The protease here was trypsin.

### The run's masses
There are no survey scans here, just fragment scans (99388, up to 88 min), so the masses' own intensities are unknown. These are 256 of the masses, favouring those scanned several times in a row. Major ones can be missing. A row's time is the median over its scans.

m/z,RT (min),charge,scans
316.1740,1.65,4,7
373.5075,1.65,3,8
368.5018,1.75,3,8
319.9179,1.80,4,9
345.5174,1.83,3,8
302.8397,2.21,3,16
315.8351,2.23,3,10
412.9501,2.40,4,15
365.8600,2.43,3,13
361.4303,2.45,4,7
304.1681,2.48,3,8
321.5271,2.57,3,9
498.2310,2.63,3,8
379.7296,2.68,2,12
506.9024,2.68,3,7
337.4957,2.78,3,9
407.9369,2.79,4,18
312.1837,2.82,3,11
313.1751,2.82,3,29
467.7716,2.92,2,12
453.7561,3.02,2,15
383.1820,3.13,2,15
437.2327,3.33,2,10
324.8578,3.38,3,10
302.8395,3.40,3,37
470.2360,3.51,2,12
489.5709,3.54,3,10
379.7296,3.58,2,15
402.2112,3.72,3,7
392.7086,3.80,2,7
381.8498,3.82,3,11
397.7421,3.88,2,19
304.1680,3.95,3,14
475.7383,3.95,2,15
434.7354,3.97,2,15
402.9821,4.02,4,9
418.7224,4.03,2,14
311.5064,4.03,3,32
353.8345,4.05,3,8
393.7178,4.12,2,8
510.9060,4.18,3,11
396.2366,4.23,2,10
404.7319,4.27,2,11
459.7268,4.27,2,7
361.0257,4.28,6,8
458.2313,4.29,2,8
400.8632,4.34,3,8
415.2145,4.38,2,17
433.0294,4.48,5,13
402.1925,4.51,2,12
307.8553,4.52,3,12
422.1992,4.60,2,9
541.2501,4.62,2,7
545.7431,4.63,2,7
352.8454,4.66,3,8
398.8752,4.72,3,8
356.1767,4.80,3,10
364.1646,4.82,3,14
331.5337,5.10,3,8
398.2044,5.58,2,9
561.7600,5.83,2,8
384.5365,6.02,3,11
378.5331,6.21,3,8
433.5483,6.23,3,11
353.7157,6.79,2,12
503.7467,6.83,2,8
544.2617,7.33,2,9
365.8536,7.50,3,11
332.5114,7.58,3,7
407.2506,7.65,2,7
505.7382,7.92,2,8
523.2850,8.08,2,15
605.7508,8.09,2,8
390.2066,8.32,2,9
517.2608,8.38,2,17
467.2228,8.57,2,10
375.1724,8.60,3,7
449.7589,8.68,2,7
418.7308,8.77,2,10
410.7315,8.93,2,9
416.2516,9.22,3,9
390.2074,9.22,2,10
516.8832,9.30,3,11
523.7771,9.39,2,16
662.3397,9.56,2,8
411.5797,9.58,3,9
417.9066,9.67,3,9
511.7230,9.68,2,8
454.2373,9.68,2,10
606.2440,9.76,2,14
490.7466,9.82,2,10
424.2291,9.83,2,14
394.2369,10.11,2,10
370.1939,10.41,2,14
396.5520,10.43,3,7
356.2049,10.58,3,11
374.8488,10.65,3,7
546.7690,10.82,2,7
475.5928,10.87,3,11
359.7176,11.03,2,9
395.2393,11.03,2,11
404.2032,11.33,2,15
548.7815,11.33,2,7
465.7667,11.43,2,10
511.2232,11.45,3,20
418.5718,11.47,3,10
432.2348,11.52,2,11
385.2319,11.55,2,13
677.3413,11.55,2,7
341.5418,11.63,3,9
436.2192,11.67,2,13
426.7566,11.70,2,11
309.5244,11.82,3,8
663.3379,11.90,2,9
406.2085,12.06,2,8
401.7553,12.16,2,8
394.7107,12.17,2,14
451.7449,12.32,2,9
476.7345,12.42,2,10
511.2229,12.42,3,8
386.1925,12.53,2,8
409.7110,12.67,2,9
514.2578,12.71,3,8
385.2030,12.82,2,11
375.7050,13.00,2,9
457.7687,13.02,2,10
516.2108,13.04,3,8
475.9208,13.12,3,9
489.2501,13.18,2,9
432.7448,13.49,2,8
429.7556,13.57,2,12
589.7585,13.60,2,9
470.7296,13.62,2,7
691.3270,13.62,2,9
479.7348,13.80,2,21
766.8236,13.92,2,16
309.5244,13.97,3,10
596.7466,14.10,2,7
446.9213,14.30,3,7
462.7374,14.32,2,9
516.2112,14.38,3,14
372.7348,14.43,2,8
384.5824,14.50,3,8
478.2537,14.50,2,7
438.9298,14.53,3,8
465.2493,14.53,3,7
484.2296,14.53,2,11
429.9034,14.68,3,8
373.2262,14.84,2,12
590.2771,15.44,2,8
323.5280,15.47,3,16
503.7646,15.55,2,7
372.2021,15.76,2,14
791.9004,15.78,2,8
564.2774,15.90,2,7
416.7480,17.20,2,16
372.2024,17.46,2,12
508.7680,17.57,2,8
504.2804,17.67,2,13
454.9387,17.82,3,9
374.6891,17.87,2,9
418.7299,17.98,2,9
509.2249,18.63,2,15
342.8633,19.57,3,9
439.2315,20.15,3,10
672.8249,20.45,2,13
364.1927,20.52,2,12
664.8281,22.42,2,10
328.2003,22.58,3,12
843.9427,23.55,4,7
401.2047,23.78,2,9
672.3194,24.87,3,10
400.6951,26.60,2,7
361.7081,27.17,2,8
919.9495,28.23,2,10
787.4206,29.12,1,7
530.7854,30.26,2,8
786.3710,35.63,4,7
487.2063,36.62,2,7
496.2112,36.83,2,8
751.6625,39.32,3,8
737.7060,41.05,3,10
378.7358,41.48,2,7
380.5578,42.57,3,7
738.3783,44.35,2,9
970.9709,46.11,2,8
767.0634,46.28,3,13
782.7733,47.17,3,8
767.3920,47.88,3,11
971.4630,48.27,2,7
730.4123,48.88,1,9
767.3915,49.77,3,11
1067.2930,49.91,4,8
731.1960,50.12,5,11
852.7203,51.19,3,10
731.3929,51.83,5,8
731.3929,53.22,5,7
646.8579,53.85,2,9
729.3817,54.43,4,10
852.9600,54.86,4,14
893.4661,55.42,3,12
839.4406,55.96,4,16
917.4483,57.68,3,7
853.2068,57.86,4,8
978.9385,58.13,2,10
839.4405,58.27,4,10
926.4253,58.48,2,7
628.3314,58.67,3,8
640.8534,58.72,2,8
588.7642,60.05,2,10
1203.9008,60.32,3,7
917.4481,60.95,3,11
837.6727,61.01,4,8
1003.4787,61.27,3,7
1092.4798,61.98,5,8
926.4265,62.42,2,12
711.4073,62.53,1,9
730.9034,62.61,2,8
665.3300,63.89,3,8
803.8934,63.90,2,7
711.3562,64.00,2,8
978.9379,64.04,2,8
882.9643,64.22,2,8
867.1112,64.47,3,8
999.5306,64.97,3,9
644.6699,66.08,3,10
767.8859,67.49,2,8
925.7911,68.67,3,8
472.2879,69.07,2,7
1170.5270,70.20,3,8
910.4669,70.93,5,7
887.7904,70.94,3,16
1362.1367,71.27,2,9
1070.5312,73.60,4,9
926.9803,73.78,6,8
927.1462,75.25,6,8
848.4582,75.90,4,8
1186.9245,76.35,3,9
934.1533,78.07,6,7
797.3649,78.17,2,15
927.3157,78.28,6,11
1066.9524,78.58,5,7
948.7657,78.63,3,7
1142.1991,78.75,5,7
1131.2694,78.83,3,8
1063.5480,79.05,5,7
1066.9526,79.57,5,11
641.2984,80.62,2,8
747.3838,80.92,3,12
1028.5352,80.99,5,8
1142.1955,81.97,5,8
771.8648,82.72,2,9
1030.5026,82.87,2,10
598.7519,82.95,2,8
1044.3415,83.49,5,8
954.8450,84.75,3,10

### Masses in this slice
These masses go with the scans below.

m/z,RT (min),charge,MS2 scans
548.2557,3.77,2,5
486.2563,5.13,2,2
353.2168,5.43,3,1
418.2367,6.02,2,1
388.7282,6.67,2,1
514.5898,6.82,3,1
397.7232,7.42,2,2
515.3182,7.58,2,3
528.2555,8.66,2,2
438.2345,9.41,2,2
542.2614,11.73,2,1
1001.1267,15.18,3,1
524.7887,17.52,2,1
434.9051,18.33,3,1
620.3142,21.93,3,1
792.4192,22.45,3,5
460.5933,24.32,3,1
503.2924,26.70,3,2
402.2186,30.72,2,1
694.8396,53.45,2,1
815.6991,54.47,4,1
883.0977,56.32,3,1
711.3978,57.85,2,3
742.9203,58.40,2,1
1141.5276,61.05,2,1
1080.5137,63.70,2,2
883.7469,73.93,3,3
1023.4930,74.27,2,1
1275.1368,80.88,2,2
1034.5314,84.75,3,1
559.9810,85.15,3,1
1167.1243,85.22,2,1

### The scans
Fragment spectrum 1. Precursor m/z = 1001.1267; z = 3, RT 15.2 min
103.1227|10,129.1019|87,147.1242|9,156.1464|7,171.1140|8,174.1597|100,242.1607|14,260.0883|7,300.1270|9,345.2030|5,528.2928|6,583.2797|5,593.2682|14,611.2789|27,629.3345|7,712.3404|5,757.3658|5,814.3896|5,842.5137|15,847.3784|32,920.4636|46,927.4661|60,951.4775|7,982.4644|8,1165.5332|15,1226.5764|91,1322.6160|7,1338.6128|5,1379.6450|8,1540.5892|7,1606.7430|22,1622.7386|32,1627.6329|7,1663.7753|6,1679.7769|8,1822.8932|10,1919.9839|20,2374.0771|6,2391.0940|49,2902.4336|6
Matches: {"GPP[+15.9949]GASGAPGPQGFQGPP[+15.9949]GEP[+15.9949]GEP[+15.9949]GQTGPAGAR": 0.25, "GPP[+15.9949]GASGAP[+15.9949]GPQGFQGPPGEP[+15.9949]GEP[+15.9949]GQTGPAGAR": 0.05}
The peaks do not settle the modification site.
Fragment annotation (best match):
103.1227|10 = none,129.1019|87 = none,147.1242|9 = none,156.1464|7 = none,171.1140|8 = none,174.1597|100 = none,242.1607|14 = none,260.0883|7 = none,300.1270|9 = none,345.2030|5 = none,528.2928|6 = y6,583.2797|5 = none,593.2682|14 = b8-H2O,611.2789|27 = b8,629.3345|7 = y7,712.3404|5 = none,757.3658|5 = none,814.3896|5 = none,842.5137|15 = none,847.3784|32 = none,920.4636|46 = none,927.4661|60 = y10,951.4775|7 = none,982.4644|8 = none,1165.5332|15 = none,1226.5764|91 = y13,1322.6160|7 = b15,1338.6128|5 = y14-NH3,1379.6450|8 = b16,1540.5892|7 = none,1606.7430|22 = none,1622.7386|32 = y17,1627.6329|7 = none,1663.7753|6 = none,1679.7769|8 = y18,1822.8932|10 = none,1919.9839|20 = none,2374.0771|6 = y25-NH3,2391.0940|49 = y25,2902.4336|6 = none

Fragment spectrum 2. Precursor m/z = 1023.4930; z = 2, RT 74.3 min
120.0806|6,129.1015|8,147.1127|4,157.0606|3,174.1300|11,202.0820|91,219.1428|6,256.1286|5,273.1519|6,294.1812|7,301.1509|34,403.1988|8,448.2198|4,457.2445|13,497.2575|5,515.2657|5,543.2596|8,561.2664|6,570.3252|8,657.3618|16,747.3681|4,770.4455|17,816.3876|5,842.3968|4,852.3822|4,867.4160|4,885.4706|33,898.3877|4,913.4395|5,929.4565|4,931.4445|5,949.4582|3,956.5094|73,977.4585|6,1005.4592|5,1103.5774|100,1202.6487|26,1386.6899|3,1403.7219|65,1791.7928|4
Matches: unidentified

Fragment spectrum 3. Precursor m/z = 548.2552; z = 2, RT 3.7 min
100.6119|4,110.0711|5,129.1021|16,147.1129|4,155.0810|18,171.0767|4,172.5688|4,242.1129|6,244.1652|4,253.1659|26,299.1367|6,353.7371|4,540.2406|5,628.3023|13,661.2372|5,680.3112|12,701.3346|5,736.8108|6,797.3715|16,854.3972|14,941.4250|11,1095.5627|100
Matches: {"GPSGPP[+15.9949]GPDGNK": 0.35}
Fragment annotation:
100.6119|4 = none,110.0711|5 = none,129.1021|16 = y1-H2O,147.1129|4 = y1,155.0810|18 = b2,171.0767|4 = none,172.5688|4 = none,242.1129|6 = b3,244.1652|4 = none,253.1659|26 = none,299.1367|6 = b4,353.7371|4 = none,540.2406|5 = none,628.3023|13 = none,661.2372|5 = none,680.3112|12 = none,701.3346|5 = none,736.8108|6 = none,797.3715|16 = y8,854.3972|14 = y9,941.4250|11 = y10,1095.5627|100 = none

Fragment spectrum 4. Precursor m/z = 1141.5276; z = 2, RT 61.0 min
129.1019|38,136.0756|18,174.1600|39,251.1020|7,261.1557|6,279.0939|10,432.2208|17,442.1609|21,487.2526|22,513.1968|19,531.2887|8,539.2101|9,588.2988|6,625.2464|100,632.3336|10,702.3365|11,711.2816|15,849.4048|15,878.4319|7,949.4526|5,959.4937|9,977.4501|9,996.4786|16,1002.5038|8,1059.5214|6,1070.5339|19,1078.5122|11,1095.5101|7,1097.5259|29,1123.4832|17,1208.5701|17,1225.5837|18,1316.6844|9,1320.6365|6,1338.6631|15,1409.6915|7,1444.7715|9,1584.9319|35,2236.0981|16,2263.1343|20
Matches: {"DMGKDYYALQTFFNTPNEK": 0.98}
Fragment annotation:
129.1019|38 = y1-H2O,136.0756|18 = immonium Y,174.1600|39 = none,251.1020|7 = none,261.1557|6 = none,279.0939|10 = none,432.2208|17 = none,442.1609|21 = internal-DYY,487.2526|22 = y4,513.1968|19 = internal-DYYA,531.2887|8 = none,539.2101|9 = none,588.2988|6 = y5,625.2464|100 = none,632.3336|10 = none,702.3365|11 = y6,711.2816|15 = none,849.4048|15 = y7,878.4319|7 = none,949.4526|5 = none,959.4937|9 = none,977.4501|9 = none,996.4786|16 = y8,1002.5038|8 = none,1059.5214|6 = none,1070.5339|19 = none,1078.5122|11 = none,1095.5101|7 = none,1097.5259|29 = y9,1123.4832|17 = none,1208.5701|17 = y10-NH3,1225.5837|18 = y10,1316.6844|9 = none,1320.6365|6 = y11-H2O,1338.6631|15 = y11,1409.6915|7 = y12,1444.7715|9 = none,1584.9319|35 = none,2236.0981|16 = none,2263.1343|20 = none

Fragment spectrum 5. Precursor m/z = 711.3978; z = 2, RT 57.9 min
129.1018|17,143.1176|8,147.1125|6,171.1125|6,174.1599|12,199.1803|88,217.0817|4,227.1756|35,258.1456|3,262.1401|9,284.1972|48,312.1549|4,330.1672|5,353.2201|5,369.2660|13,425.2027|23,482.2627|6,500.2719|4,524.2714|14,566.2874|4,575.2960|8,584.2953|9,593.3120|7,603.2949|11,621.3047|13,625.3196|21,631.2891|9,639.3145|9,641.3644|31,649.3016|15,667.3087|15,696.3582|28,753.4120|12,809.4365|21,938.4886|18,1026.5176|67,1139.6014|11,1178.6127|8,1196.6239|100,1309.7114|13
Matches: {"ILGLSELATVYDK": 0.99}
Fragment annotation:
129.1018|17 = y1-H2O,143.1176|8 = internal-LG-CO,147.1125|6 = y1,171.1125|6 = internal-LG,174.1599|12 = none,199.1803|88 = a2,217.0817|4 = internal-SE,227.1756|35 = b2,258.1456|3 = internal-GLS,262.1401|9 = y2,284.1972|48 = b3,312.1549|4 = internal-LSE-H2O,330.1672|5 = internal-LSE,353.2201|5 = none,369.2660|13 = none,425.2027|23 = y3,482.2627|6 = none,500.2719|4 = none,524.2714|14 = y4,566.2874|4 = none,575.2960|8 = none,584.2953|9 = none,593.3120|7 = none,603.2949|11 = none,621.3047|13 = none,625.3196|21 = y5,631.2891|9 = none,639.3145|9 = none,641.3644|31 = none,649.3016|15 = none,667.3087|15 = none,696.3582|28 = y6,753.4120|12 = none,809.4365|21 = y7,938.4886|18 = y8,1026.5176|67 = none,1139.6014|11 = none,1178.6127|8 = none,1196.6239|100 = none,1309.7114|13 = none

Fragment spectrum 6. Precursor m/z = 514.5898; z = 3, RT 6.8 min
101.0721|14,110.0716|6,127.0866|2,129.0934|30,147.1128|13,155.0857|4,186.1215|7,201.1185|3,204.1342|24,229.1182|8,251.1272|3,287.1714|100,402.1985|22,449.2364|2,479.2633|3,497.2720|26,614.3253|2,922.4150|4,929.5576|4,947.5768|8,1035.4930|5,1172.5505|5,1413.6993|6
Matches: {"GAAGIHIEDQTSTNK": 0.90}
Fragment annotation:
101.0721|14 = a2,110.0716|6 = immonium H,127.0866|2 = none,129.0934|30 = none,147.1128|13 = y1,155.0857|4 = none,186.1215|7 = none,201.1185|3 = none,204.1342|24 = none,229.1182|8 = none,251.1272|3 = none,287.1714|100 = none,402.1985|22 = none,449.2364|2 = y4,479.2633|3 = none,497.2720|26 = none,614.3253|2 = none,922.4150|4 = y8,929.5576|4 = none,947.5768|8 = none,1035.4930|5 = y9,1172.5505|5 = y10,1413.6993|6 = y13

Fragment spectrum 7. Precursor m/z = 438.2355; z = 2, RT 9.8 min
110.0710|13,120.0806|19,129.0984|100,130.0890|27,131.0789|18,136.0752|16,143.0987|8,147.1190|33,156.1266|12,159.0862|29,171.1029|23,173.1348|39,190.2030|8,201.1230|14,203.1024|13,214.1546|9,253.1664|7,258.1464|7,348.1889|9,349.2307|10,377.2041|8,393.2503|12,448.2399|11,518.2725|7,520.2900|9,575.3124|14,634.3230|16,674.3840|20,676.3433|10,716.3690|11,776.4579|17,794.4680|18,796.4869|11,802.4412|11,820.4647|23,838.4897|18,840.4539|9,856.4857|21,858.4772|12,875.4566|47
Matches: {"QIWATEK": 0.80}
Fragment annotation:
110.0710|13 = none,120.0806|19 = none,129.0984|100 = none,130.0890|27 = none,131.0789|18 = none,136.0752|16 = none,143.0987|8 = none,147.1190|33 = none,156.1266|12 = none,159.0862|29 = none,171.1029|23 = none,173.1348|39 = none,190.2030|8 = none,201.1230|14 = none,203.1024|13 = none,214.1546|9 = a2,253.1664|7 = none,258.1464|7 = y2-H2O,348.1889|9 = none,349.2307|10 = none,377.2041|8 = y3,393.2503|12 = none,448.2399|11 = y4,518.2725|7 = none,520.2900|9 = none,575.3124|14 = none,634.3230|16 = y5,674.3840|20 = none,676.3433|10 = none,716.3690|11 = none,776.4579|17 = none,794.4680|18 = none,796.4869|11 = none,802.4412|11 = none,820.4647|23 = none,838.4897|18 = none,840.4539|9 = none,856.4857|21 = none,858.4772|12 = none,875.4566|47 = parent

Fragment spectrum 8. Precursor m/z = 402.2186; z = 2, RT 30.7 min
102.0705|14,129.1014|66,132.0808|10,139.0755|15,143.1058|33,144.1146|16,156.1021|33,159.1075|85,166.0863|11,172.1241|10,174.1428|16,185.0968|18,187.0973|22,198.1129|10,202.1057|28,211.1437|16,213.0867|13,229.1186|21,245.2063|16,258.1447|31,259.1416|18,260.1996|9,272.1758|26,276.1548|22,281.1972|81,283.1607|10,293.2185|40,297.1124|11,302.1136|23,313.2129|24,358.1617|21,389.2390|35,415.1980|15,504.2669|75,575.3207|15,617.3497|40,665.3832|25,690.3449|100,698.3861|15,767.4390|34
Matches: {"IWDISGL": 0.90}
Fragment annotation:
102.0705|14 = none,129.1014|66 = none,132.0808|10 = none,139.0755|15 = none,143.1058|33 = none,144.1146|16 = none,156.1021|33 = none,159.1075|85 = none,166.0863|11 = none,172.1241|10 = none,174.1428|16 = none,185.0968|18 = none,187.0973|22 = none,198.1129|10 = none,202.1057|28 = none,211.1437|16 = none,213.0867|13 = none,229.1186|21 = none,245.2063|16 = none,258.1447|31 = y3-H2O,259.1416|18 = none,260.1996|9 = none,272.1758|26 = a2,276.1548|22 = y3,281.1972|81 = none,283.1607|10 = none,293.2185|40 = none,297.1124|11 = none,302.1136|23 = none,313.2129|24 = none,358.1617|21 = none,389.2390|35 = y4,415.1980|15 = b3,504.2669|75 = y5,575.3207|15 = none,617.3497|40 = none,665.3832|25 = none,690.3449|100 = y6,698.3861|15 = none,767.4390|34 = none

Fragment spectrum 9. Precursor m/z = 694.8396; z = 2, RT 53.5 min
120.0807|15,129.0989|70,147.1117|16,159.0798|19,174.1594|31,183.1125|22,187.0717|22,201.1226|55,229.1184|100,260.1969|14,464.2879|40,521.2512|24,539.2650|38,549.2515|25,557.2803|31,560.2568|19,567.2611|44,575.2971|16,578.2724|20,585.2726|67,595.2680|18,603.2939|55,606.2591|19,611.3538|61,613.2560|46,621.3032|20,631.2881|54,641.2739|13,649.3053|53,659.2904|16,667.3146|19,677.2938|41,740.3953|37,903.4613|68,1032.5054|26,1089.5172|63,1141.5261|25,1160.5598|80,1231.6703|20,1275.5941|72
Matches: {"IDAGEYEFGFLK": 0.99}
Fragment annotation:
120.0807|15 = immonium F,129.0989|70 = none,147.1117|16 = y1,159.0798|19 = none,174.1594|31 = none,183.1125|22 = none,187.0717|22 = internal-DA,201.1226|55 = a2,229.1184|100 = b2,260.1969|14 = y2,464.2879|40 = y4,521.2512|24 = none,539.2650|38 = none,549.2515|25 = none,557.2803|31 = none,560.2568|19 = none,567.2611|44 = none,575.2971|16 = none,578.2724|20 = none,585.2726|67 = none,595.2680|18 = none,603.2939|55 = none,606.2591|19 = none,611.3538|61 = y5,613.2560|46 = none,621.3032|20 = none,631.2881|54 = none,641.2739|13 = none,649.3053|53 = none,659.2904|16 = none,667.3146|19 = none,677.2938|41 = none,740.3953|37 = y6,903.4613|68 = y7,1032.5054|26 = y8,1089.5172|63 = y9,1141.5261|25 = none,1160.5598|80 = y10,1231.6703|20 = none,1275.5941|72 = y11

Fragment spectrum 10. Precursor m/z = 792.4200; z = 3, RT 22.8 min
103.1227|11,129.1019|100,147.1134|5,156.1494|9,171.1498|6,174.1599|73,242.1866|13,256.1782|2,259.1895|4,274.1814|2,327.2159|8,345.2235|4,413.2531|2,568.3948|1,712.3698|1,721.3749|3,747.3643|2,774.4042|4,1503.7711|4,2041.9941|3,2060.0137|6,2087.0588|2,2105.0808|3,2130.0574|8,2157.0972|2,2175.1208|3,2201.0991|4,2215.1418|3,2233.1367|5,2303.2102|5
Matches: unassigned

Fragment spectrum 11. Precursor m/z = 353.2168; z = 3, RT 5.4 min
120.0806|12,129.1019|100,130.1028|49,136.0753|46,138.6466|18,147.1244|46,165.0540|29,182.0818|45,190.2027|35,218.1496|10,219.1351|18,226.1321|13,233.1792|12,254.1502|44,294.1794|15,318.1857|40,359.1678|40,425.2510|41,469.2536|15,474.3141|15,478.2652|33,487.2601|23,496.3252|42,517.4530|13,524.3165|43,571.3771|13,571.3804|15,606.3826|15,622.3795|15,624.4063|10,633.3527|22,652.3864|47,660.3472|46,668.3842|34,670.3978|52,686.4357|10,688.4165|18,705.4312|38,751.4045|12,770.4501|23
Matches: {"RSDKPTLIK": 0.90}
Fragment annotation:
120.0806|12 = none,129.1019|100 = y1-H2O,130.1028|49 = none,136.0753|46 = none,138.6466|18 = none,147.1244|46 = none,165.0540|29 = none,182.0818|45 = none,190.2027|35 = none,218.1496|10 = none,219.1351|18 = none,226.1321|13 = b2-H2O,233.1792|12 = none,254.1502|44 = none,294.1794|15 = none,318.1857|40 = none,359.1678|40 = b3,425.2510|41 = none,469.2536|15 = b4-H2O,474.3141|15 = none,478.2652|33 = none,487.2601|23 = b4,496.3252|42 = none,517.4530|13 = none,524.3165|43 = none,571.3771|13 = none,571.3804|15 = y5,606.3826|15 = none,622.3795|15 = none,624.4063|10 = none,633.3527|22 = none,652.3864|47 = none,660.3472|46 = none,668.3842|34 = none,670.3978|52 = none,686.4357|10 = none,688.4165|18 = none,705.4312|38 = none,751.4045|12 = none,770.4501|23 = none

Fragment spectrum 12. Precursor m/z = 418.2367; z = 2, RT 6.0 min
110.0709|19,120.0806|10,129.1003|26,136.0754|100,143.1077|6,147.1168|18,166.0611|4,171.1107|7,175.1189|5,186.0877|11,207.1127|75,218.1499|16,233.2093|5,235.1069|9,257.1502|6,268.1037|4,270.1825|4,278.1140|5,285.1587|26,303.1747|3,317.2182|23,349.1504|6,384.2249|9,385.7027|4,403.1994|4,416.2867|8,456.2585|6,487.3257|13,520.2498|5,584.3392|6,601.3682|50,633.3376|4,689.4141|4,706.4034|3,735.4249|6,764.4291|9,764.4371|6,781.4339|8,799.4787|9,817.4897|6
Matches: {"AYNAVVAK": 0.99}
Fragment annotation:
110.0709|19 = none,120.0806|10 = none,129.1003|26 = none,136.0754|100 = immonium Y,143.1077|6 = none,147.1168|18 = none,166.0611|4 = none,171.1107|7 = none,175.1189|5 = none,186.0877|11 = internal-NA,207.1127|75 = a2,218.1499|16 = y2,233.2093|5 = none,235.1069|9 = b2,257.1502|6 = none,268.1037|4 = none,270.1825|4 = internal-AVV,278.1140|5 = internal-YN,285.1587|26 = none,303.1747|3 = none,317.2182|23 = y3,349.1504|6 = b3,384.2249|9 = internal-NAVV,385.7027|4 = none,403.1994|4 = none,416.2867|8 = y4,456.2585|6 = none,487.3257|13 = y5,520.2498|5 = none,584.3392|6 = y6-NH3,601.3682|50 = y6,633.3376|4 = none,689.4141|4 = none,706.4034|3 = none,735.4249|6 = none,764.4291|9 = y7,764.4371|6 = none,781.4339|8 = none,799.4787|9 = none,817.4897|6 = none

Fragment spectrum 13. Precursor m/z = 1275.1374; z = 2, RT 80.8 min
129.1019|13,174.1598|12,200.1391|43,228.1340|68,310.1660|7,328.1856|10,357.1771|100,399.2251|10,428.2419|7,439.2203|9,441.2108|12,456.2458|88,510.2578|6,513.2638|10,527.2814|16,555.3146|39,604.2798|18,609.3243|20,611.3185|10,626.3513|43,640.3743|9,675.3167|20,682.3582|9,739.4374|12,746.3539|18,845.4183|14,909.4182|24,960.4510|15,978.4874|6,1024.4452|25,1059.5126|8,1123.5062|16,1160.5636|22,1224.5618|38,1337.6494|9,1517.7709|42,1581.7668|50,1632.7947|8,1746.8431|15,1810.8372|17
Matches: {"NIEVVAINDPFITVDYAAYM[+15.9949]FK": 0.99}
Fragment annotation:
129.1019|13 = y1-H2O,174.1598|12 = none,200.1391|43 = a2,228.1340|68 = b2,310.1660|7 = none,328.1856|10 = internal-EVV,357.1771|100 = b3,399.2251|10 = internal-EVVA,428.2419|7 = none,439.2203|9 = b4-NH3,441.2108|12 = none,456.2458|88 = b4,510.2578|6 = none,513.2638|10 = none,527.2814|16 = none,555.3146|39 = b5,604.2798|18 = y4,609.3243|20 = b6-NH3,611.3185|10 = y5-CH4SO,626.3513|43 = b6,640.3743|9 = none,675.3167|20 = y5,682.3582|9 = y6-CH4SO,739.4374|12 = b7,746.3539|18 = y6,845.4183|14 = y7-CH4SO,909.4182|24 = y7,960.4510|15 = y8-CH4SO,978.4874|6 = none,1024.4452|25 = y8,1059.5126|8 = y9-CH4SO,1123.5062|16 = y9,1160.5636|22 = y10-CH4SO,1224.5618|38 = y10,1337.6494|9 = y11,1517.7709|42 = y13-CH4SO,1581.7668|50 = y13,1632.7947|8 = y14-CH4SO,1746.8431|15 = y15-CH4SO,1810.8372|17 = y15

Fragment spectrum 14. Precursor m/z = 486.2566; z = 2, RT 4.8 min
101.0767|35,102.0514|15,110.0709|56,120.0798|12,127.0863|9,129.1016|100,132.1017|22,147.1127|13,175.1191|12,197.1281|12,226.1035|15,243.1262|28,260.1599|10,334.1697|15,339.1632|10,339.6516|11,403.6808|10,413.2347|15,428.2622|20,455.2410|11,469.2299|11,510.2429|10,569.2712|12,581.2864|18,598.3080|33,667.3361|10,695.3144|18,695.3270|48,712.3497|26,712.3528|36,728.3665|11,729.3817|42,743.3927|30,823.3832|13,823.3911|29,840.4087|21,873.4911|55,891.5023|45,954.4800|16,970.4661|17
Matches: {"KFHNANQL": 0.99}
Fragment annotation:
101.0767|35 = none,102.0514|15 = none,110.0709|56 = immonium H,120.0798|12 = immonium F,127.0863|9 = none,129.1016|100 = none,132.1017|22 = y1,147.1127|13 = none,175.1191|12 = none,197.1281|12 = none,226.1035|15 = none,243.1262|28 = none,260.1599|10 = y2,334.1697|15 = none,339.1632|10 = none,339.6516|11 = none,403.6808|10 = none,413.2347|15 = none,428.2622|20 = none,455.2410|11 = none,469.2299|11 = none,510.2429|10 = b4-NH3,569.2712|12 = none,581.2864|18 = b5-NH3,598.3080|33 = b5,667.3361|10 = none,695.3144|18 = none,695.3270|48 = b6-NH3,712.3497|26 = none,712.3528|36 = b6,728.3665|11 = none,729.3817|42 = none,743.3927|30 = none,823.3832|13 = b7-NH3,823.3911|29 = none,840.4087|21 = b7,873.4911|55 = none,891.5023|45 = none,954.4800|16 = none,970.4661|17 = none

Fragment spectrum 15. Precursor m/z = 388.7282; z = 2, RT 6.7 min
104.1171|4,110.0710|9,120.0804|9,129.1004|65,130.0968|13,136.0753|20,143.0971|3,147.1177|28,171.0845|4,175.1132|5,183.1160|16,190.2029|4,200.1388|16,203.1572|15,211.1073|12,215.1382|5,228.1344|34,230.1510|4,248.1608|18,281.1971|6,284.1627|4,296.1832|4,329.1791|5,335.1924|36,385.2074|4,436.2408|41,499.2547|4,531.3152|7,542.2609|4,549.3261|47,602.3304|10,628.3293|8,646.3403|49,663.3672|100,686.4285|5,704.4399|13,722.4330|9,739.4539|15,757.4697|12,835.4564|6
Matches: {"INLTSTK": 0.99}
Fragment annotation:
104.1171|4 = none,110.0710|9 = none,120.0804|9 = none,129.1004|65 = none,130.0968|13 = none,136.0753|20 = none,143.0971|3 = none,147.1177|28 = none,171.0845|4 = none,175.1132|5 = none,183.1160|16 = none,190.2029|4 = none,200.1388|16 = a2,203.1572|15 = none,211.1073|12 = b2-NH3,215.1382|5 = internal-LT,228.1344|34 = b2,230.1510|4 = y2-H2O,248.1608|18 = y2,281.1971|6 = none,284.1627|4 = none,296.1832|4 = none,329.1791|5 = none,335.1924|36 = y3,385.2074|4 = none,436.2408|41 = y4,499.2547|4 = none,531.3152|7 = y5-H2O,542.2609|4 = none,549.3261|47 = y5,602.3304|10 = none,628.3293|8 = none,646.3403|49 = y6-NH3,663.3672|100 = y6,686.4285|5 = none,704.4399|13 = none,722.4330|9 = none,739.4539|15 = none,757.4697|12 = none,835.4564|6 = none

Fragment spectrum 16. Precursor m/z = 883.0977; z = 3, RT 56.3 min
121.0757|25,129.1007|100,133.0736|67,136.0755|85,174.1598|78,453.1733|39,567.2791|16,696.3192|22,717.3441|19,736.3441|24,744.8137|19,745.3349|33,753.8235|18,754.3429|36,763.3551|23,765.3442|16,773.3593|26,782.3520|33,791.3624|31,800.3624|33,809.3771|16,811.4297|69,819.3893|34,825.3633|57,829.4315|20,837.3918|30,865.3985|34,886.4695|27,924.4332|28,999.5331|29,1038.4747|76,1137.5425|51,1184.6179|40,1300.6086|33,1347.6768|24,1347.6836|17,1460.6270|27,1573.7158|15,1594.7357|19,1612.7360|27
Matches: {"KDELTLEGIGQYYVNVEEEQYK": 0.90}
Fragment annotation:
121.0757|25 = none,129.1007|100 = y1-H2O,133.0736|67 = none,136.0755|85 = immonium Y,174.1598|78 = none,453.1733|39 = none,567.2791|16 = y4,696.3192|22 = y5,717.3441|19 = none,736.3441|24 = none,744.8137|19 = none,745.3349|33 = none,753.8235|18 = none,754.3429|36 = none,763.3551|23 = none,765.3442|16 = none,773.3593|26 = none,782.3520|33 = none,791.3624|31 = none,800.3624|33 = none,809.3771|16 = none,811.4297|69 = none,819.3893|34 = none,825.3633|57 = y6,829.4315|20 = b7,837.3918|30 = none,865.3985|34 = none,886.4695|27 = none,924.4332|28 = y7,999.5331|29 = b9,1038.4747|76 = y8,1137.5425|51 = y9,1184.6179|40 = b11,1300.6086|33 = y10,1347.6768|24 = b12,1347.6836|17 = none,1460.6270|27 = none,1573.7158|15 = y12-H2O,1594.7357|19 = none,1612.7360|27 = none

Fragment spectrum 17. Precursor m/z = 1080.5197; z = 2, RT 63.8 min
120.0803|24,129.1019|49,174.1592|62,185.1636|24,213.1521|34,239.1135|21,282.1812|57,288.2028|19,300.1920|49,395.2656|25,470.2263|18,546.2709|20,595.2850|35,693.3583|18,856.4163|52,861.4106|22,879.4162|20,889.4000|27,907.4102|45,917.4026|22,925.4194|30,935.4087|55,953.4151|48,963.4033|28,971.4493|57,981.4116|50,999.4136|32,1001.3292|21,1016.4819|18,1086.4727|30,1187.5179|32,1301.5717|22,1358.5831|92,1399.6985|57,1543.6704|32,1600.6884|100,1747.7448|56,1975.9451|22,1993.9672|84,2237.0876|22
Matches: {"LVSIFGGQGNTDDYFEELR": 0.99}
Fragment annotation:
120.0803|24 = immonium F,129.1019|49 = none,174.1592|62 = none,185.1636|24 = a2,213.1521|34 = none,239.1135|21 = none,282.1812|57 = b3-H2O,288.2028|19 = y2,300.1920|49 = b3,395.2656|25 = b4-H2O,470.2263|18 = none,546.2709|20 = none,595.2850|35 = none,693.3583|18 = y5,856.4163|52 = y6,861.4106|22 = none,879.4162|20 = none,889.4000|27 = none,907.4102|45 = none,917.4026|22 = none,925.4194|30 = none,935.4087|55 = none,953.4151|48 = none,963.4033|28 = none,971.4493|57 = y7,981.4116|50 = none,999.4136|32 = none,1001.3292|21 = none,1016.4819|18 = none,1086.4727|30 = y8,1187.5179|32 = y9,1301.5717|22 = y10,1358.5831|92 = y11,1399.6985|57 = none,1543.6704|32 = y13,1600.6884|100 = y14,1747.7448|56 = y15,1975.9451|22 = none,1993.9672|84 = none,2237.0876|22 = none

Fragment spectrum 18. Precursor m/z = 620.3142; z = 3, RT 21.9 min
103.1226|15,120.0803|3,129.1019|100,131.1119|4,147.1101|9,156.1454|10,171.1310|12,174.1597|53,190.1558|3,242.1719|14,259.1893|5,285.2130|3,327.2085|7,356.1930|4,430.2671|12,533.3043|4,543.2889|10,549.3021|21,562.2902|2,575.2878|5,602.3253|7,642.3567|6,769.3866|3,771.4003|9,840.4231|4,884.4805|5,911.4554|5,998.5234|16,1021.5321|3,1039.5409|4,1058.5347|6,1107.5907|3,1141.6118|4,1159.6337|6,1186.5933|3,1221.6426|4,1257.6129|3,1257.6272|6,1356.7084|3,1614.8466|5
Matches: {"IGSSSAVAQFAAHSDPSVK": 0.99}
Fragment annotation:
103.1226|15 = none,120.0803|3 = immonium F,129.1019|100 = y1-H2O,131.1119|4 = none,147.1101|9 = y1,156.1454|10 = none,171.1310|12 = none,174.1597|53 = none,190.1558|3 = none,242.1719|14 = none,259.1893|5 = none,285.2130|3 = none,327.2085|7 = none,356.1930|4 = none,430.2671|12 = y4,533.3043|4 = none,543.2889|10 = none,549.3021|21 = none,562.2902|2 = none,575.2878|5 = none,602.3253|7 = b7,642.3567|6 = none,769.3866|3 = y7,771.4003|9 = none,840.4231|4 = y8,884.4805|5 = none,911.4554|5 = y9,998.5234|16 = none,1021.5321|3 = none,1039.5409|4 = none,1058.5347|6 = y10,1107.5907|3 = none,1141.6118|4 = none,1159.6337|6 = none,1186.5933|3 = y11,1221.6426|4 = none,1257.6129|3 = none,1257.6272|6 = y12,1356.7084|3 = y13,1614.8466|5 = none

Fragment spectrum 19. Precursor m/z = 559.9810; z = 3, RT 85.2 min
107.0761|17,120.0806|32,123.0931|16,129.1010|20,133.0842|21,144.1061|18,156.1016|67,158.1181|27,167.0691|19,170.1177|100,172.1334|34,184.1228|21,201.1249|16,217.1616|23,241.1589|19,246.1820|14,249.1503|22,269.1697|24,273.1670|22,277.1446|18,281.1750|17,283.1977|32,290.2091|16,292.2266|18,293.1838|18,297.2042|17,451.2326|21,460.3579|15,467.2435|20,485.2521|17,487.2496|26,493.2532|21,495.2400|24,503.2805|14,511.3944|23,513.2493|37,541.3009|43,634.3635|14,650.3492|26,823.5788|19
Matches: {"LSVAESLLNVFAADVK as its M+2 isotope": 0.65}
Fragment annotation:
107.0761|17 = none,120.0806|32 = immonium F,123.0931|16 = none,129.1010|20 = y1-H2O,133.0842|21 = none,144.1061|18 = none,156.1016|67 = none,158.1181|27 = none,167.0691|19 = none,170.1177|100 = none,172.1334|34 = none,184.1228|21 = none,201.1249|16 = b2,217.1616|23 = none,241.1589|19 = none,246.1820|14 = y2,249.1503|22 = none,269.1697|24 = none,273.1670|22 = none,277.1446|18 = none,281.1750|17 = none,283.1977|32 = none,290.2091|16 = none,292.2266|18 = none,293.1838|18 = none,297.2042|17 = none,451.2326|21 = none,460.3579|15 = none,467.2435|20 = none,485.2521|17 = none,487.2496|26 = none,493.2532|21 = none,495.2400|24 = none,503.2805|14 = y5,511.3944|23 = none,513.2493|37 = none,541.3009|43 = none,634.3635|14 = none,650.3492|26 = y6,823.5788|19 = none

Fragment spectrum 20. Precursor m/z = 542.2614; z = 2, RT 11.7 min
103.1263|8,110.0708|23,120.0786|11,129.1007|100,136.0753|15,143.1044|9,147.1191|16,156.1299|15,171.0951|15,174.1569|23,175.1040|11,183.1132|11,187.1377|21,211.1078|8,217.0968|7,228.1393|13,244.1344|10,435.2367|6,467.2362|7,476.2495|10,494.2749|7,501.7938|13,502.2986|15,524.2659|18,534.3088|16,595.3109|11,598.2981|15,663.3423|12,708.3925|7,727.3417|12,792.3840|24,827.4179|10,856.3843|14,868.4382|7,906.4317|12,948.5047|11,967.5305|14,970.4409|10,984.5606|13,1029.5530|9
Matches: {"LNEEYLM[+15.9949]R": 0.90}
Fragment annotation:
103.1263|8 = none,110.0708|23 = none,120.0786|11 = none,129.1007|100 = none,136.0753|15 = immonium Y,143.1044|9 = none,147.1191|16 = none,156.1299|15 = none,171.0951|15 = none,174.1569|23 = none,175.1040|11 = none,183.1132|11 = none,187.1377|21 = none,211.1078|8 = b2-NH3,217.0968|7 = none,228.1393|13 = none,244.1344|10 = none,435.2367|6 = y3,467.2362|7 = none,476.2495|10 = none,494.2749|7 = none,501.7938|13 = none,502.2986|15 = none,524.2659|18 = none,534.3088|16 = none,595.3109|11 = none,598.2981|15 = y4,663.3423|12 = y5-CH4SO,708.3925|7 = none,727.3417|12 = y5,792.3840|24 = y6-CH4SO,827.4179|10 = none,856.3843|14 = y6,868.4382|7 = none,906.4317|12 = y7-CH4SO,948.5047|11 = none,967.5305|14 = none,970.4409|10 = none,984.5606|13 = none,1029.5530|9 = none

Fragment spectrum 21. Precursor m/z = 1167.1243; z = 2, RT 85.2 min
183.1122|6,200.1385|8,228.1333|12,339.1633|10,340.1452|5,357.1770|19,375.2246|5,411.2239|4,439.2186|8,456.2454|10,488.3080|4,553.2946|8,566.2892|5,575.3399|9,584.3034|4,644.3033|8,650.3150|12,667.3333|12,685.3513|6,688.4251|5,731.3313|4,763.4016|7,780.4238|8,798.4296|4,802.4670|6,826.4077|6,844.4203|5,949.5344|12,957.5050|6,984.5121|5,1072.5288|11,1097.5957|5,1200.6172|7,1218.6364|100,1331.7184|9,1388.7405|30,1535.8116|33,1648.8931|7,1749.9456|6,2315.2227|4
Matches: {"QVEVQTIFGLPGDFNLSLLDK": 0.99}
Fragment annotation:
183.1122|6 = none,200.1385|8 = a2,228.1333|12 = b2,339.1633|10 = b3-H2O,340.1452|5 = none,357.1770|19 = b3,375.2246|5 = y3,411.2239|4 = none,439.2186|8 = b4-NH3,456.2454|10 = b4,488.3080|4 = y4,553.2946|8 = none,566.2892|5 = b5-H2O,575.3399|9 = y5,584.3034|4 = b5,644.3033|8 = internal-PGDFNL,650.3150|12 = none,667.3333|12 = none,685.3513|6 = b6,688.4251|5 = y6,731.3313|4 = none,763.4016|7 = none,780.4238|8 = b7-H2O,798.4296|4 = b7,802.4670|6 = y7,826.4077|6 = none,844.4203|5 = none,949.5344|12 = y8,957.5050|6 = none,984.5121|5 = b9-H2O,1072.5288|11 = none,1097.5957|5 = b10-H2O,1200.6172|7 = y11-H2O,1218.6364|100 = y11,1331.7184|9 = y12,1388.7405|30 = y13,1535.8116|33 = y14,1648.8931|7 = y15,1749.9456|6 = y16,2315.2227|4 = none

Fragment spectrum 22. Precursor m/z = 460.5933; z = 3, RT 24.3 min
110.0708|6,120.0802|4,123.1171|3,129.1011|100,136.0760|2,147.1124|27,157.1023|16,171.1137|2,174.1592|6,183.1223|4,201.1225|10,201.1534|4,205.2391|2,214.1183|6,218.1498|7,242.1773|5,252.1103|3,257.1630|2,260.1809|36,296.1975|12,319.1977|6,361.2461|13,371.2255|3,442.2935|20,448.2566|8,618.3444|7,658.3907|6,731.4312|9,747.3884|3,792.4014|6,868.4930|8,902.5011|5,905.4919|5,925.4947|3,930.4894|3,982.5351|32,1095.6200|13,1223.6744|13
Matches: {"GVGAIGGHIDALTAK": 0.99}
Fragment annotation:
110.0708|6 = immonium H,120.0802|4 = none,123.1171|3 = none,129.1011|100 = a2,136.0760|2 = none,147.1124|27 = y1,157.1023|16 = none,171.1137|2 = internal-IG,174.1592|6 = none,183.1223|4 = none,201.1225|10 = y2-NH3,201.1534|4 = none,205.2391|2 = none,214.1183|6 = b3,218.1498|7 = y2,242.1773|5 = none,252.1103|3 = internal-GGH,257.1630|2 = none,260.1809|36 = none,296.1975|12 = none,319.1977|6 = y3,361.2461|13 = none,371.2255|3 = none,442.2935|20 = none,448.2566|8 = none,618.3444|7 = y6,658.3907|6 = none,731.4312|9 = y7,747.3884|3 = none,792.4014|6 = none,868.4930|8 = y8,902.5011|5 = none,905.4919|5 = none,925.4947|3 = none,930.4894|3 = b11-H2O,982.5351|32 = y10,1095.6200|13 = y11,1223.6744|13 = y13

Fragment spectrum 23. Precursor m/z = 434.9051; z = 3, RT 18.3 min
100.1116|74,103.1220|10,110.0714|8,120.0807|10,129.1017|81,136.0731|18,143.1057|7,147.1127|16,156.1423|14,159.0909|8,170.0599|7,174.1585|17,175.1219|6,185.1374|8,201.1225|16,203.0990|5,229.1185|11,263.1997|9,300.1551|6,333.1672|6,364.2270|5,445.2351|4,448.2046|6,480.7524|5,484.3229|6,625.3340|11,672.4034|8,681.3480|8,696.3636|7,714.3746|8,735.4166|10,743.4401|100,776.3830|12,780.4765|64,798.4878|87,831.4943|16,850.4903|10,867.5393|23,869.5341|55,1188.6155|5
Matches: {"KDVLAQAQSGTGK": 0.45}
Fragment annotation:
100.1116|74 = none,103.1220|10 = none,110.0714|8 = none,120.0807|10 = none,129.1017|81 = y1-H2O,136.0731|18 = none,143.1057|7 = none,147.1127|16 = y1,156.1423|14 = none,159.0909|8 = none,170.0599|7 = none,174.1585|17 = none,175.1219|6 = none,185.1374|8 = none,201.1225|16 = none,203.0990|5 = none,229.1185|11 = none,263.1997|9 = none,300.1551|6 = none,333.1672|6 = none,364.2270|5 = none,445.2351|4 = none,448.2046|6 = none,480.7524|5 = y10++,484.3229|6 = none,625.3340|11 = none,672.4034|8 = none,681.3480|8 = none,696.3636|7 = none,714.3746|8 = none,735.4166|10 = none,743.4401|100 = none,776.3830|12 = y8,780.4765|64 = none,798.4878|87 = none,831.4943|16 = none,850.4903|10 = none,867.5393|23 = none,869.5341|55 = none,1188.6155|5 = none

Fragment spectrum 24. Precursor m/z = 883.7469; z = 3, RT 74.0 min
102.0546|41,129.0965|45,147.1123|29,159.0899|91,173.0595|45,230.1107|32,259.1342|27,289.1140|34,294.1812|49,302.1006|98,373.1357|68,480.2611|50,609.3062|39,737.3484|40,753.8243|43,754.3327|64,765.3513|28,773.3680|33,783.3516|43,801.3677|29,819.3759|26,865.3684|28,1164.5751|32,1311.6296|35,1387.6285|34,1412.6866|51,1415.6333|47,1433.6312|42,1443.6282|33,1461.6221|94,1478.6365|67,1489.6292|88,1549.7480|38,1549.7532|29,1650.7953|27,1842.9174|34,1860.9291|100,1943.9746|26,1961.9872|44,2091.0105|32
Matches: {"EGEAWETPLSHTFNAEQIEWFK": 0.45, "NGEAWETPLTHTFNAEQIEWFK as its M+1 isotope": 0.40}
The evidence is split between these peptides.
Fragment annotation (best match):
102.0546|41 = a1,129.0965|45 = none,147.1123|29 = y1,159.0899|91 = immonium W,173.0595|45 = none,230.1107|32 = none,259.1342|27 = none,289.1140|34 = none,294.1812|49 = y2,302.1006|98 = none,373.1357|68 = none,480.2611|50 = y3,609.3062|39 = y4,737.3484|40 = none,753.8243|43 = none,754.3327|64 = none,765.3513|28 = none,773.3680|33 = none,783.3516|43 = none,801.3677|29 = none,819.3759|26 = none,865.3684|28 = none,1164.5751|32 = y9,1311.6296|35 = y10,1387.6285|34 = none,1412.6866|51 = y11,1415.6333|47 = none,1433.6312|42 = none,1443.6282|33 = none,1461.6221|94 = none,1478.6365|67 = none,1489.6292|88 = none,1549.7480|38 = y12,1549.7532|29 = none,1650.7953|27 = none,1842.9174|34 = none,1860.9291|100 = none,1943.9746|26 = none,1961.9872|44 = none,2091.0105|32 = none

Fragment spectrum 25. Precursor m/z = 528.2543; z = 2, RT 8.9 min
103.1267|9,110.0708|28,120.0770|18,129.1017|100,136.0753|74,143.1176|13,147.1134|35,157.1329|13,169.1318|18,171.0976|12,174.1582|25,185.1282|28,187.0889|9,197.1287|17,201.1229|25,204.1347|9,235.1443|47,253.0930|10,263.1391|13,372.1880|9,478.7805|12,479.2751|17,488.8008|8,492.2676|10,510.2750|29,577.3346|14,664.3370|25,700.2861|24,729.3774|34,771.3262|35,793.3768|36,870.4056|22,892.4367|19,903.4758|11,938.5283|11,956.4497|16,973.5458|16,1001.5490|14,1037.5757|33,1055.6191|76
Matches: {"VYELM[+15.9949]EAGK": 0.90}
Fragment annotation:
103.1267|9 = none,110.0708|28 = none,120.0770|18 = none,129.1017|100 = y1-H2O,136.0753|74 = immonium Y,143.1176|13 = none,147.1134|35 = y1,157.1329|13 = none,169.1318|18 = none,171.0976|12 = none,174.1582|25 = none,185.1282|28 = none,187.0889|9 = none,197.1287|17 = none,201.1229|25 = none,204.1347|9 = y2,235.1443|47 = a2,253.0930|10 = none,263.1391|13 = b2,372.1880|9 = none,478.7805|12 = none,479.2751|17 = none,488.8008|8 = none,492.2676|10 = none,510.2750|29 = none,577.3346|14 = none,664.3370|25 = y6,700.2861|24 = none,729.3774|34 = y7-CH4SO,771.3262|35 = none,793.3768|36 = y7,870.4056|22 = none,892.4367|19 = none,903.4758|11 = none,938.5283|11 = none,956.4497|16 = y8,973.5458|16 = none,1001.5490|14 = none,1037.5757|33 = none,1055.6191|76 = none

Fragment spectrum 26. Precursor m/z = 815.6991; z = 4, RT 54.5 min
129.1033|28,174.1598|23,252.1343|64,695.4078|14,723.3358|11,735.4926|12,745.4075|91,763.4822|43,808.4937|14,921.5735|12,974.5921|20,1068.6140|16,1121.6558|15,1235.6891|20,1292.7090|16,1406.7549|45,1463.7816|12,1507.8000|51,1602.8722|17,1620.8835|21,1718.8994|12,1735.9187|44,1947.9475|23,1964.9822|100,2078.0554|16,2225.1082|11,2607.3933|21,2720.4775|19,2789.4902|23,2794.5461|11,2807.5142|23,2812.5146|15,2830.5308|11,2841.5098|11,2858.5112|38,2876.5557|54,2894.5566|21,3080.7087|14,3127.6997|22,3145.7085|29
Matches: none found

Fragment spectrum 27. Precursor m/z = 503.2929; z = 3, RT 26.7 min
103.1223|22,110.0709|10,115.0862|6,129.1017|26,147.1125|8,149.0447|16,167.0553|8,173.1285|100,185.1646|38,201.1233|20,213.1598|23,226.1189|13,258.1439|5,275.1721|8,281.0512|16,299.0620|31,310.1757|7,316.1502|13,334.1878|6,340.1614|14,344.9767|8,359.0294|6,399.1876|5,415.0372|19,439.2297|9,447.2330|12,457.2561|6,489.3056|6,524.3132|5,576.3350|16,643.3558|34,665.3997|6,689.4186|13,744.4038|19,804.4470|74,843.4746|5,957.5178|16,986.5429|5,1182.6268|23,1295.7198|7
Matches: {"VILPQNVTPVHYK": 0.99}
Fragment annotation:
103.1223|22 = none,110.0709|10 = immonium H,115.0862|6 = none,129.1017|26 = y1-H2O,147.1125|8 = y1,149.0447|16 = none,167.0553|8 = none,173.1285|100 = none,185.1646|38 = a2,201.1233|20 = none,213.1598|23 = b2,226.1189|13 = none,258.1439|5 = none,275.1721|8 = none,281.0512|16 = none,299.0620|31 = none,310.1757|7 = y2,316.1502|13 = none,334.1878|6 = internal-PVH,340.1614|14 = internal-PQN,344.9767|8 = none,359.0294|6 = none,399.1876|5 = none,415.0372|19 = none,439.2297|9 = internal-PQNV,447.2330|12 = y3,457.2561|6 = none,489.3056|6 = none,524.3132|5 = none,576.3350|16 = none,643.3558|34 = y5,665.3997|6 = b6,689.4186|13 = none,744.4038|19 = y6,804.4470|74 = none,843.4746|5 = y7,957.5178|16 = y8,986.5429|5 = none,1182.6268|23 = y10,1295.7198|7 = y11

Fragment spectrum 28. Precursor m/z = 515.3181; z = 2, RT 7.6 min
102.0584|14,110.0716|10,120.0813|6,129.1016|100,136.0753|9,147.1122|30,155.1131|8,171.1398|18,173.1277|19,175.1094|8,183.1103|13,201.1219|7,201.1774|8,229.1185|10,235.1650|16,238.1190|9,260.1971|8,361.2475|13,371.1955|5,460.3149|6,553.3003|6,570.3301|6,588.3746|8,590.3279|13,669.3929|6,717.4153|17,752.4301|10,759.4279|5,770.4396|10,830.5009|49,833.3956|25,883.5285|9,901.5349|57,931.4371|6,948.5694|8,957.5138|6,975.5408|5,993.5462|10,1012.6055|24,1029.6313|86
Matches: {"KALEQVTLK": 0.99}
Fragment annotation:
102.0584|14 = none,110.0716|10 = none,120.0813|6 = none,129.1016|100 = y1-H2O,136.0753|9 = none,147.1122|30 = y1,155.1131|8 = none,171.1398|18 = none,173.1277|19 = none,175.1094|8 = none,183.1103|13 = b2-NH3,201.1219|7 = none,201.1774|8 = none,229.1185|10 = none,235.1650|16 = none,238.1190|9 = none,260.1971|8 = y2,361.2475|13 = y3,371.1955|5 = internal-LEQ,460.3149|6 = y4,553.3003|6 = b5-NH3,570.3301|6 = b5,588.3746|8 = y5,590.3279|13 = none,669.3929|6 = b6,717.4153|17 = y6,752.4301|10 = b7-H2O,759.4279|5 = none,770.4396|10 = b7,830.5009|49 = y7,833.3956|25 = none,883.5285|9 = b8,901.5349|57 = y8,931.4371|6 = none,948.5694|8 = none,957.5138|6 = none,975.5408|5 = none,993.5462|10 = none,1012.6055|24 = none,1029.6313|86 = parent

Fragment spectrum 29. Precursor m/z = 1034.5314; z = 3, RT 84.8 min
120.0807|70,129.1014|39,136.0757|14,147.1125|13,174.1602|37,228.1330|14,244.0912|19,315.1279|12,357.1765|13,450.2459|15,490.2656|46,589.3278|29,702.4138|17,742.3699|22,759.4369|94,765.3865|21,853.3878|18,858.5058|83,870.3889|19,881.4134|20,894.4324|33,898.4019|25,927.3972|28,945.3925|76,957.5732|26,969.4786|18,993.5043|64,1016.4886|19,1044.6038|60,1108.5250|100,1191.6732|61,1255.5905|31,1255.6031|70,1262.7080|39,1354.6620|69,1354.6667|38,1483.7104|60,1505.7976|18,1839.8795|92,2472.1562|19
Matches: {"HAGIASIDEVDFVELNEAFSVVGLVNTQK": 0.99}
Fragment annotation:
120.0807|70 = immonium F,129.1014|39 = y1-H2O,136.0757|14 = none,147.1125|13 = y1,174.1602|37 = none,228.1330|14 = internal-LN,244.0912|19 = internal-NE,315.1279|12 = internal-NEA,357.1765|13 = internal-ELN,450.2459|15 = b5,490.2656|46 = y4,589.3278|29 = y5,702.4138|17 = y6,742.3699|22 = none,759.4369|94 = y7,765.3865|21 = b8,853.3878|18 = none,858.5058|83 = y8,870.3889|19 = none,881.4134|20 = none,894.4324|33 = b9,898.4019|25 = none,927.3972|28 = none,945.3925|76 = none,957.5732|26 = y9,969.4786|18 = none,993.5043|64 = b10,1016.4886|19 = none,1044.6038|60 = y10,1108.5250|100 = b11,1191.6732|61 = y11,1255.5905|31 = b12,1255.6031|70 = none,1262.7080|39 = y12,1354.6620|69 = b13,1354.6667|38 = b26-H2O++,1483.7104|60 = b14,1505.7976|18 = y14,1839.8795|92 = b17,2472.1562|19 = none

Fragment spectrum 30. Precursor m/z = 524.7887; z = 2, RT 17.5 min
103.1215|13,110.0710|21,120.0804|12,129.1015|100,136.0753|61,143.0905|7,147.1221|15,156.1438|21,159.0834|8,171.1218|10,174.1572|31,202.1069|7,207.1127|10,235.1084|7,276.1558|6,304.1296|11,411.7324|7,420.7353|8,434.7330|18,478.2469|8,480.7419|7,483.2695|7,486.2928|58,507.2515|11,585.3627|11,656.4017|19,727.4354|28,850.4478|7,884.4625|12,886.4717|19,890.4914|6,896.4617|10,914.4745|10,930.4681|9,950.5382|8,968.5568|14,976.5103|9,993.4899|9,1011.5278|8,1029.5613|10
Matches: {"GTYAAVPLEK": 0.99}
Fragment annotation:
103.1215|13 = none,110.0710|21 = none,120.0804|12 = none,129.1015|100 = y1-H2O,136.0753|61 = immonium Y,143.0905|7 = none,147.1221|15 = none,156.1438|21 = none,159.0834|8 = none,171.1218|10 = none,174.1572|31 = none,202.1069|7 = none,207.1127|10 = none,235.1084|7 = none,276.1558|6 = y2,304.1296|11 = b3-H2O,411.7324|7 = none,420.7353|8 = none,434.7330|18 = none,478.2469|8 = none,480.7419|7 = none,483.2695|7 = none,486.2928|58 = y4,507.2515|11 = none,585.3627|11 = y5,656.4017|19 = y6,727.4354|28 = y7,850.4478|7 = none,884.4625|12 = none,886.4717|19 = none,890.4914|6 = y8,896.4617|10 = none,914.4745|10 = none,930.4681|9 = none,950.5382|8 = none,968.5568|14 = none,976.5103|9 = none,993.4899|9 = none,1011.5278|8 = none,1029.5613|10 = none

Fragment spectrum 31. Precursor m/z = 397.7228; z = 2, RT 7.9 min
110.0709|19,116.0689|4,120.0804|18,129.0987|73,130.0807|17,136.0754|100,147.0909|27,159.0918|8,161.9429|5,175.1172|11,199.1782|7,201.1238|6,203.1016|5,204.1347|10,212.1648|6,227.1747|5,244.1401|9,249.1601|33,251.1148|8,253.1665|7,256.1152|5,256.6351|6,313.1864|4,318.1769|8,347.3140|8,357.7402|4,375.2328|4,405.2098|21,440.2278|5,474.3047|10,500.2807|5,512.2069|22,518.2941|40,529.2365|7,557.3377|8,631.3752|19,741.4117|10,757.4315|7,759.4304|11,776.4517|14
Matches: {"YLLSNGK": 0.99}
Fragment annotation:
110.0709|19 = none,116.0689|4 = none,120.0804|18 = none,129.0987|73 = none,130.0807|17 = none,136.0754|100 = immonium Y,147.0909|27 = none,159.0918|8 = none,161.9429|5 = none,175.1172|11 = none,199.1782|7 = none,201.1238|6 = none,203.1016|5 = none,204.1347|10 = y2,212.1648|6 = none,227.1747|5 = none,244.1401|9 = none,249.1601|33 = a2,251.1148|8 = none,253.1665|7 = none,256.1152|5 = none,256.6351|6 = none,313.1864|4 = none,318.1769|8 = y3,347.3140|8 = none,357.7402|4 = none,375.2328|4 = none,405.2098|21 = y4,440.2278|5 = none,474.3047|10 = none,500.2807|5 = y5-H2O,512.2069|22 = none,518.2941|40 = y5,529.2365|7 = none,557.3377|8 = none,631.3752|19 = y6,741.4117|10 = none,757.4315|7 = none,759.4304|11 = none,776.4517|14 = none

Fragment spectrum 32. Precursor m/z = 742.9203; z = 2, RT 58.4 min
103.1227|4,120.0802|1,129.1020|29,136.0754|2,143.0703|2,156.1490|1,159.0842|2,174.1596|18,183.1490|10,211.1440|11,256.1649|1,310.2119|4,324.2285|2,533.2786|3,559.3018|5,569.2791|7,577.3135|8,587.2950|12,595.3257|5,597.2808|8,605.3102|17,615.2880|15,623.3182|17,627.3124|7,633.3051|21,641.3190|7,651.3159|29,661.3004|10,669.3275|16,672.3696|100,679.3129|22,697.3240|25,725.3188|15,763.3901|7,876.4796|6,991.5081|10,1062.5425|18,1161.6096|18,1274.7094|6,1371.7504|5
Matches: {"IPIVADLSSDVLSR": 0.99}
Fragment annotation:
103.1227|4 = none,120.0802|1 = none,129.1020|29 = none,136.0754|2 = none,143.0703|2 = none,156.1490|1 = none,159.0842|2 = none,174.1596|18 = none,183.1490|10 = a2,211.1440|11 = b2,256.1649|1 = none,310.2119|4 = none,324.2285|2 = b3,533.2786|3 = none,559.3018|5 = none,569.2791|7 = none,577.3135|8 = none,587.2950|12 = none,595.3257|5 = none,597.2808|8 = none,605.3102|17 = none,615.2880|15 = none,623.3182|17 = none,627.3124|7 = none,633.3051|21 = none,641.3190|7 = none,651.3159|29 = none,661.3004|10 = none,669.3275|16 = none,672.3696|100 = none,679.3129|22 = none,697.3240|25 = none,725.3188|15 = none,763.3901|7 = y7,876.4796|6 = y8,991.5081|10 = y9,1062.5425|18 = y10,1161.6096|18 = y11,1274.7094|6 = none,1371.7504|5 = y13

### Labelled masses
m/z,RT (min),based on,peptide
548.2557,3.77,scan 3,GPSGPP[+15.9949]GPDGNK (only a guess)
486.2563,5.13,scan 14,KFHNANQL
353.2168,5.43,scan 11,RSDKPTLIK
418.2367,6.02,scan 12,AYNAVVAK
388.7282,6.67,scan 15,INLTSTK
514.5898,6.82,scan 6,GAAGIHIEDQTSTNK
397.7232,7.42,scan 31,YLLSNGK
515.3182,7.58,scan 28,KALEQVTLK
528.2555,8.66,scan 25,VYELM[+15.9949]EAGK
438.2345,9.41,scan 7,QIWATEK (uncertain)
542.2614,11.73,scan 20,LNEEYLM[+15.9949]R
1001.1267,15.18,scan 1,GPP[+15.9949]GASGAPGPQGFQGPP[+15.9949]GEP[+15.9949]GEP[+15.9949]GQTGPAGAR (only a guess)
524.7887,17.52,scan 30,GTYAAVPLEK
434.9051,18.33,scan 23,KDVLAQAQSGTGK (only a guess)
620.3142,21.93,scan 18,IGSSSAVAQFAAHSDPSVK
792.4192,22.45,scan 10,unassigned
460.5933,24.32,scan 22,GVGAIGGHIDALTAK
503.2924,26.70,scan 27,VILPQNVTPVHYK
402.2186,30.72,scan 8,IWDISGL
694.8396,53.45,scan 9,IDAGEYEFGFLK
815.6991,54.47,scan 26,unassigned
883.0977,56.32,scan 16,KDELTLEGIGQYYVNVEEEQYK
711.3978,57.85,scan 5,ILGLSELATVYDK
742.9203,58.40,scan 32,IPIVADLSSDVLSR
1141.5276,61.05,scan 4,DMGKDYYALQTFFNTPNEK
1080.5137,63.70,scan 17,LVSIFGGQGNTDDYFEELR
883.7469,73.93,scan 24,EGEAWETPLSHTFNAEQIEWFK (only a guess)
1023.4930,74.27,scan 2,unassigned
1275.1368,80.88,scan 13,NIEVVAINDPFITVDYAAYM[+15.9949]FK
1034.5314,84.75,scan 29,HAGIASIDEVDFVELNEAFSVVGLVNTQK
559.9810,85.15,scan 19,LSVAESLLNVFAADVK as its M+2 isotope (uncertain)
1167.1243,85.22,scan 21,QVEVQTIFGLPGDFNLSLLDK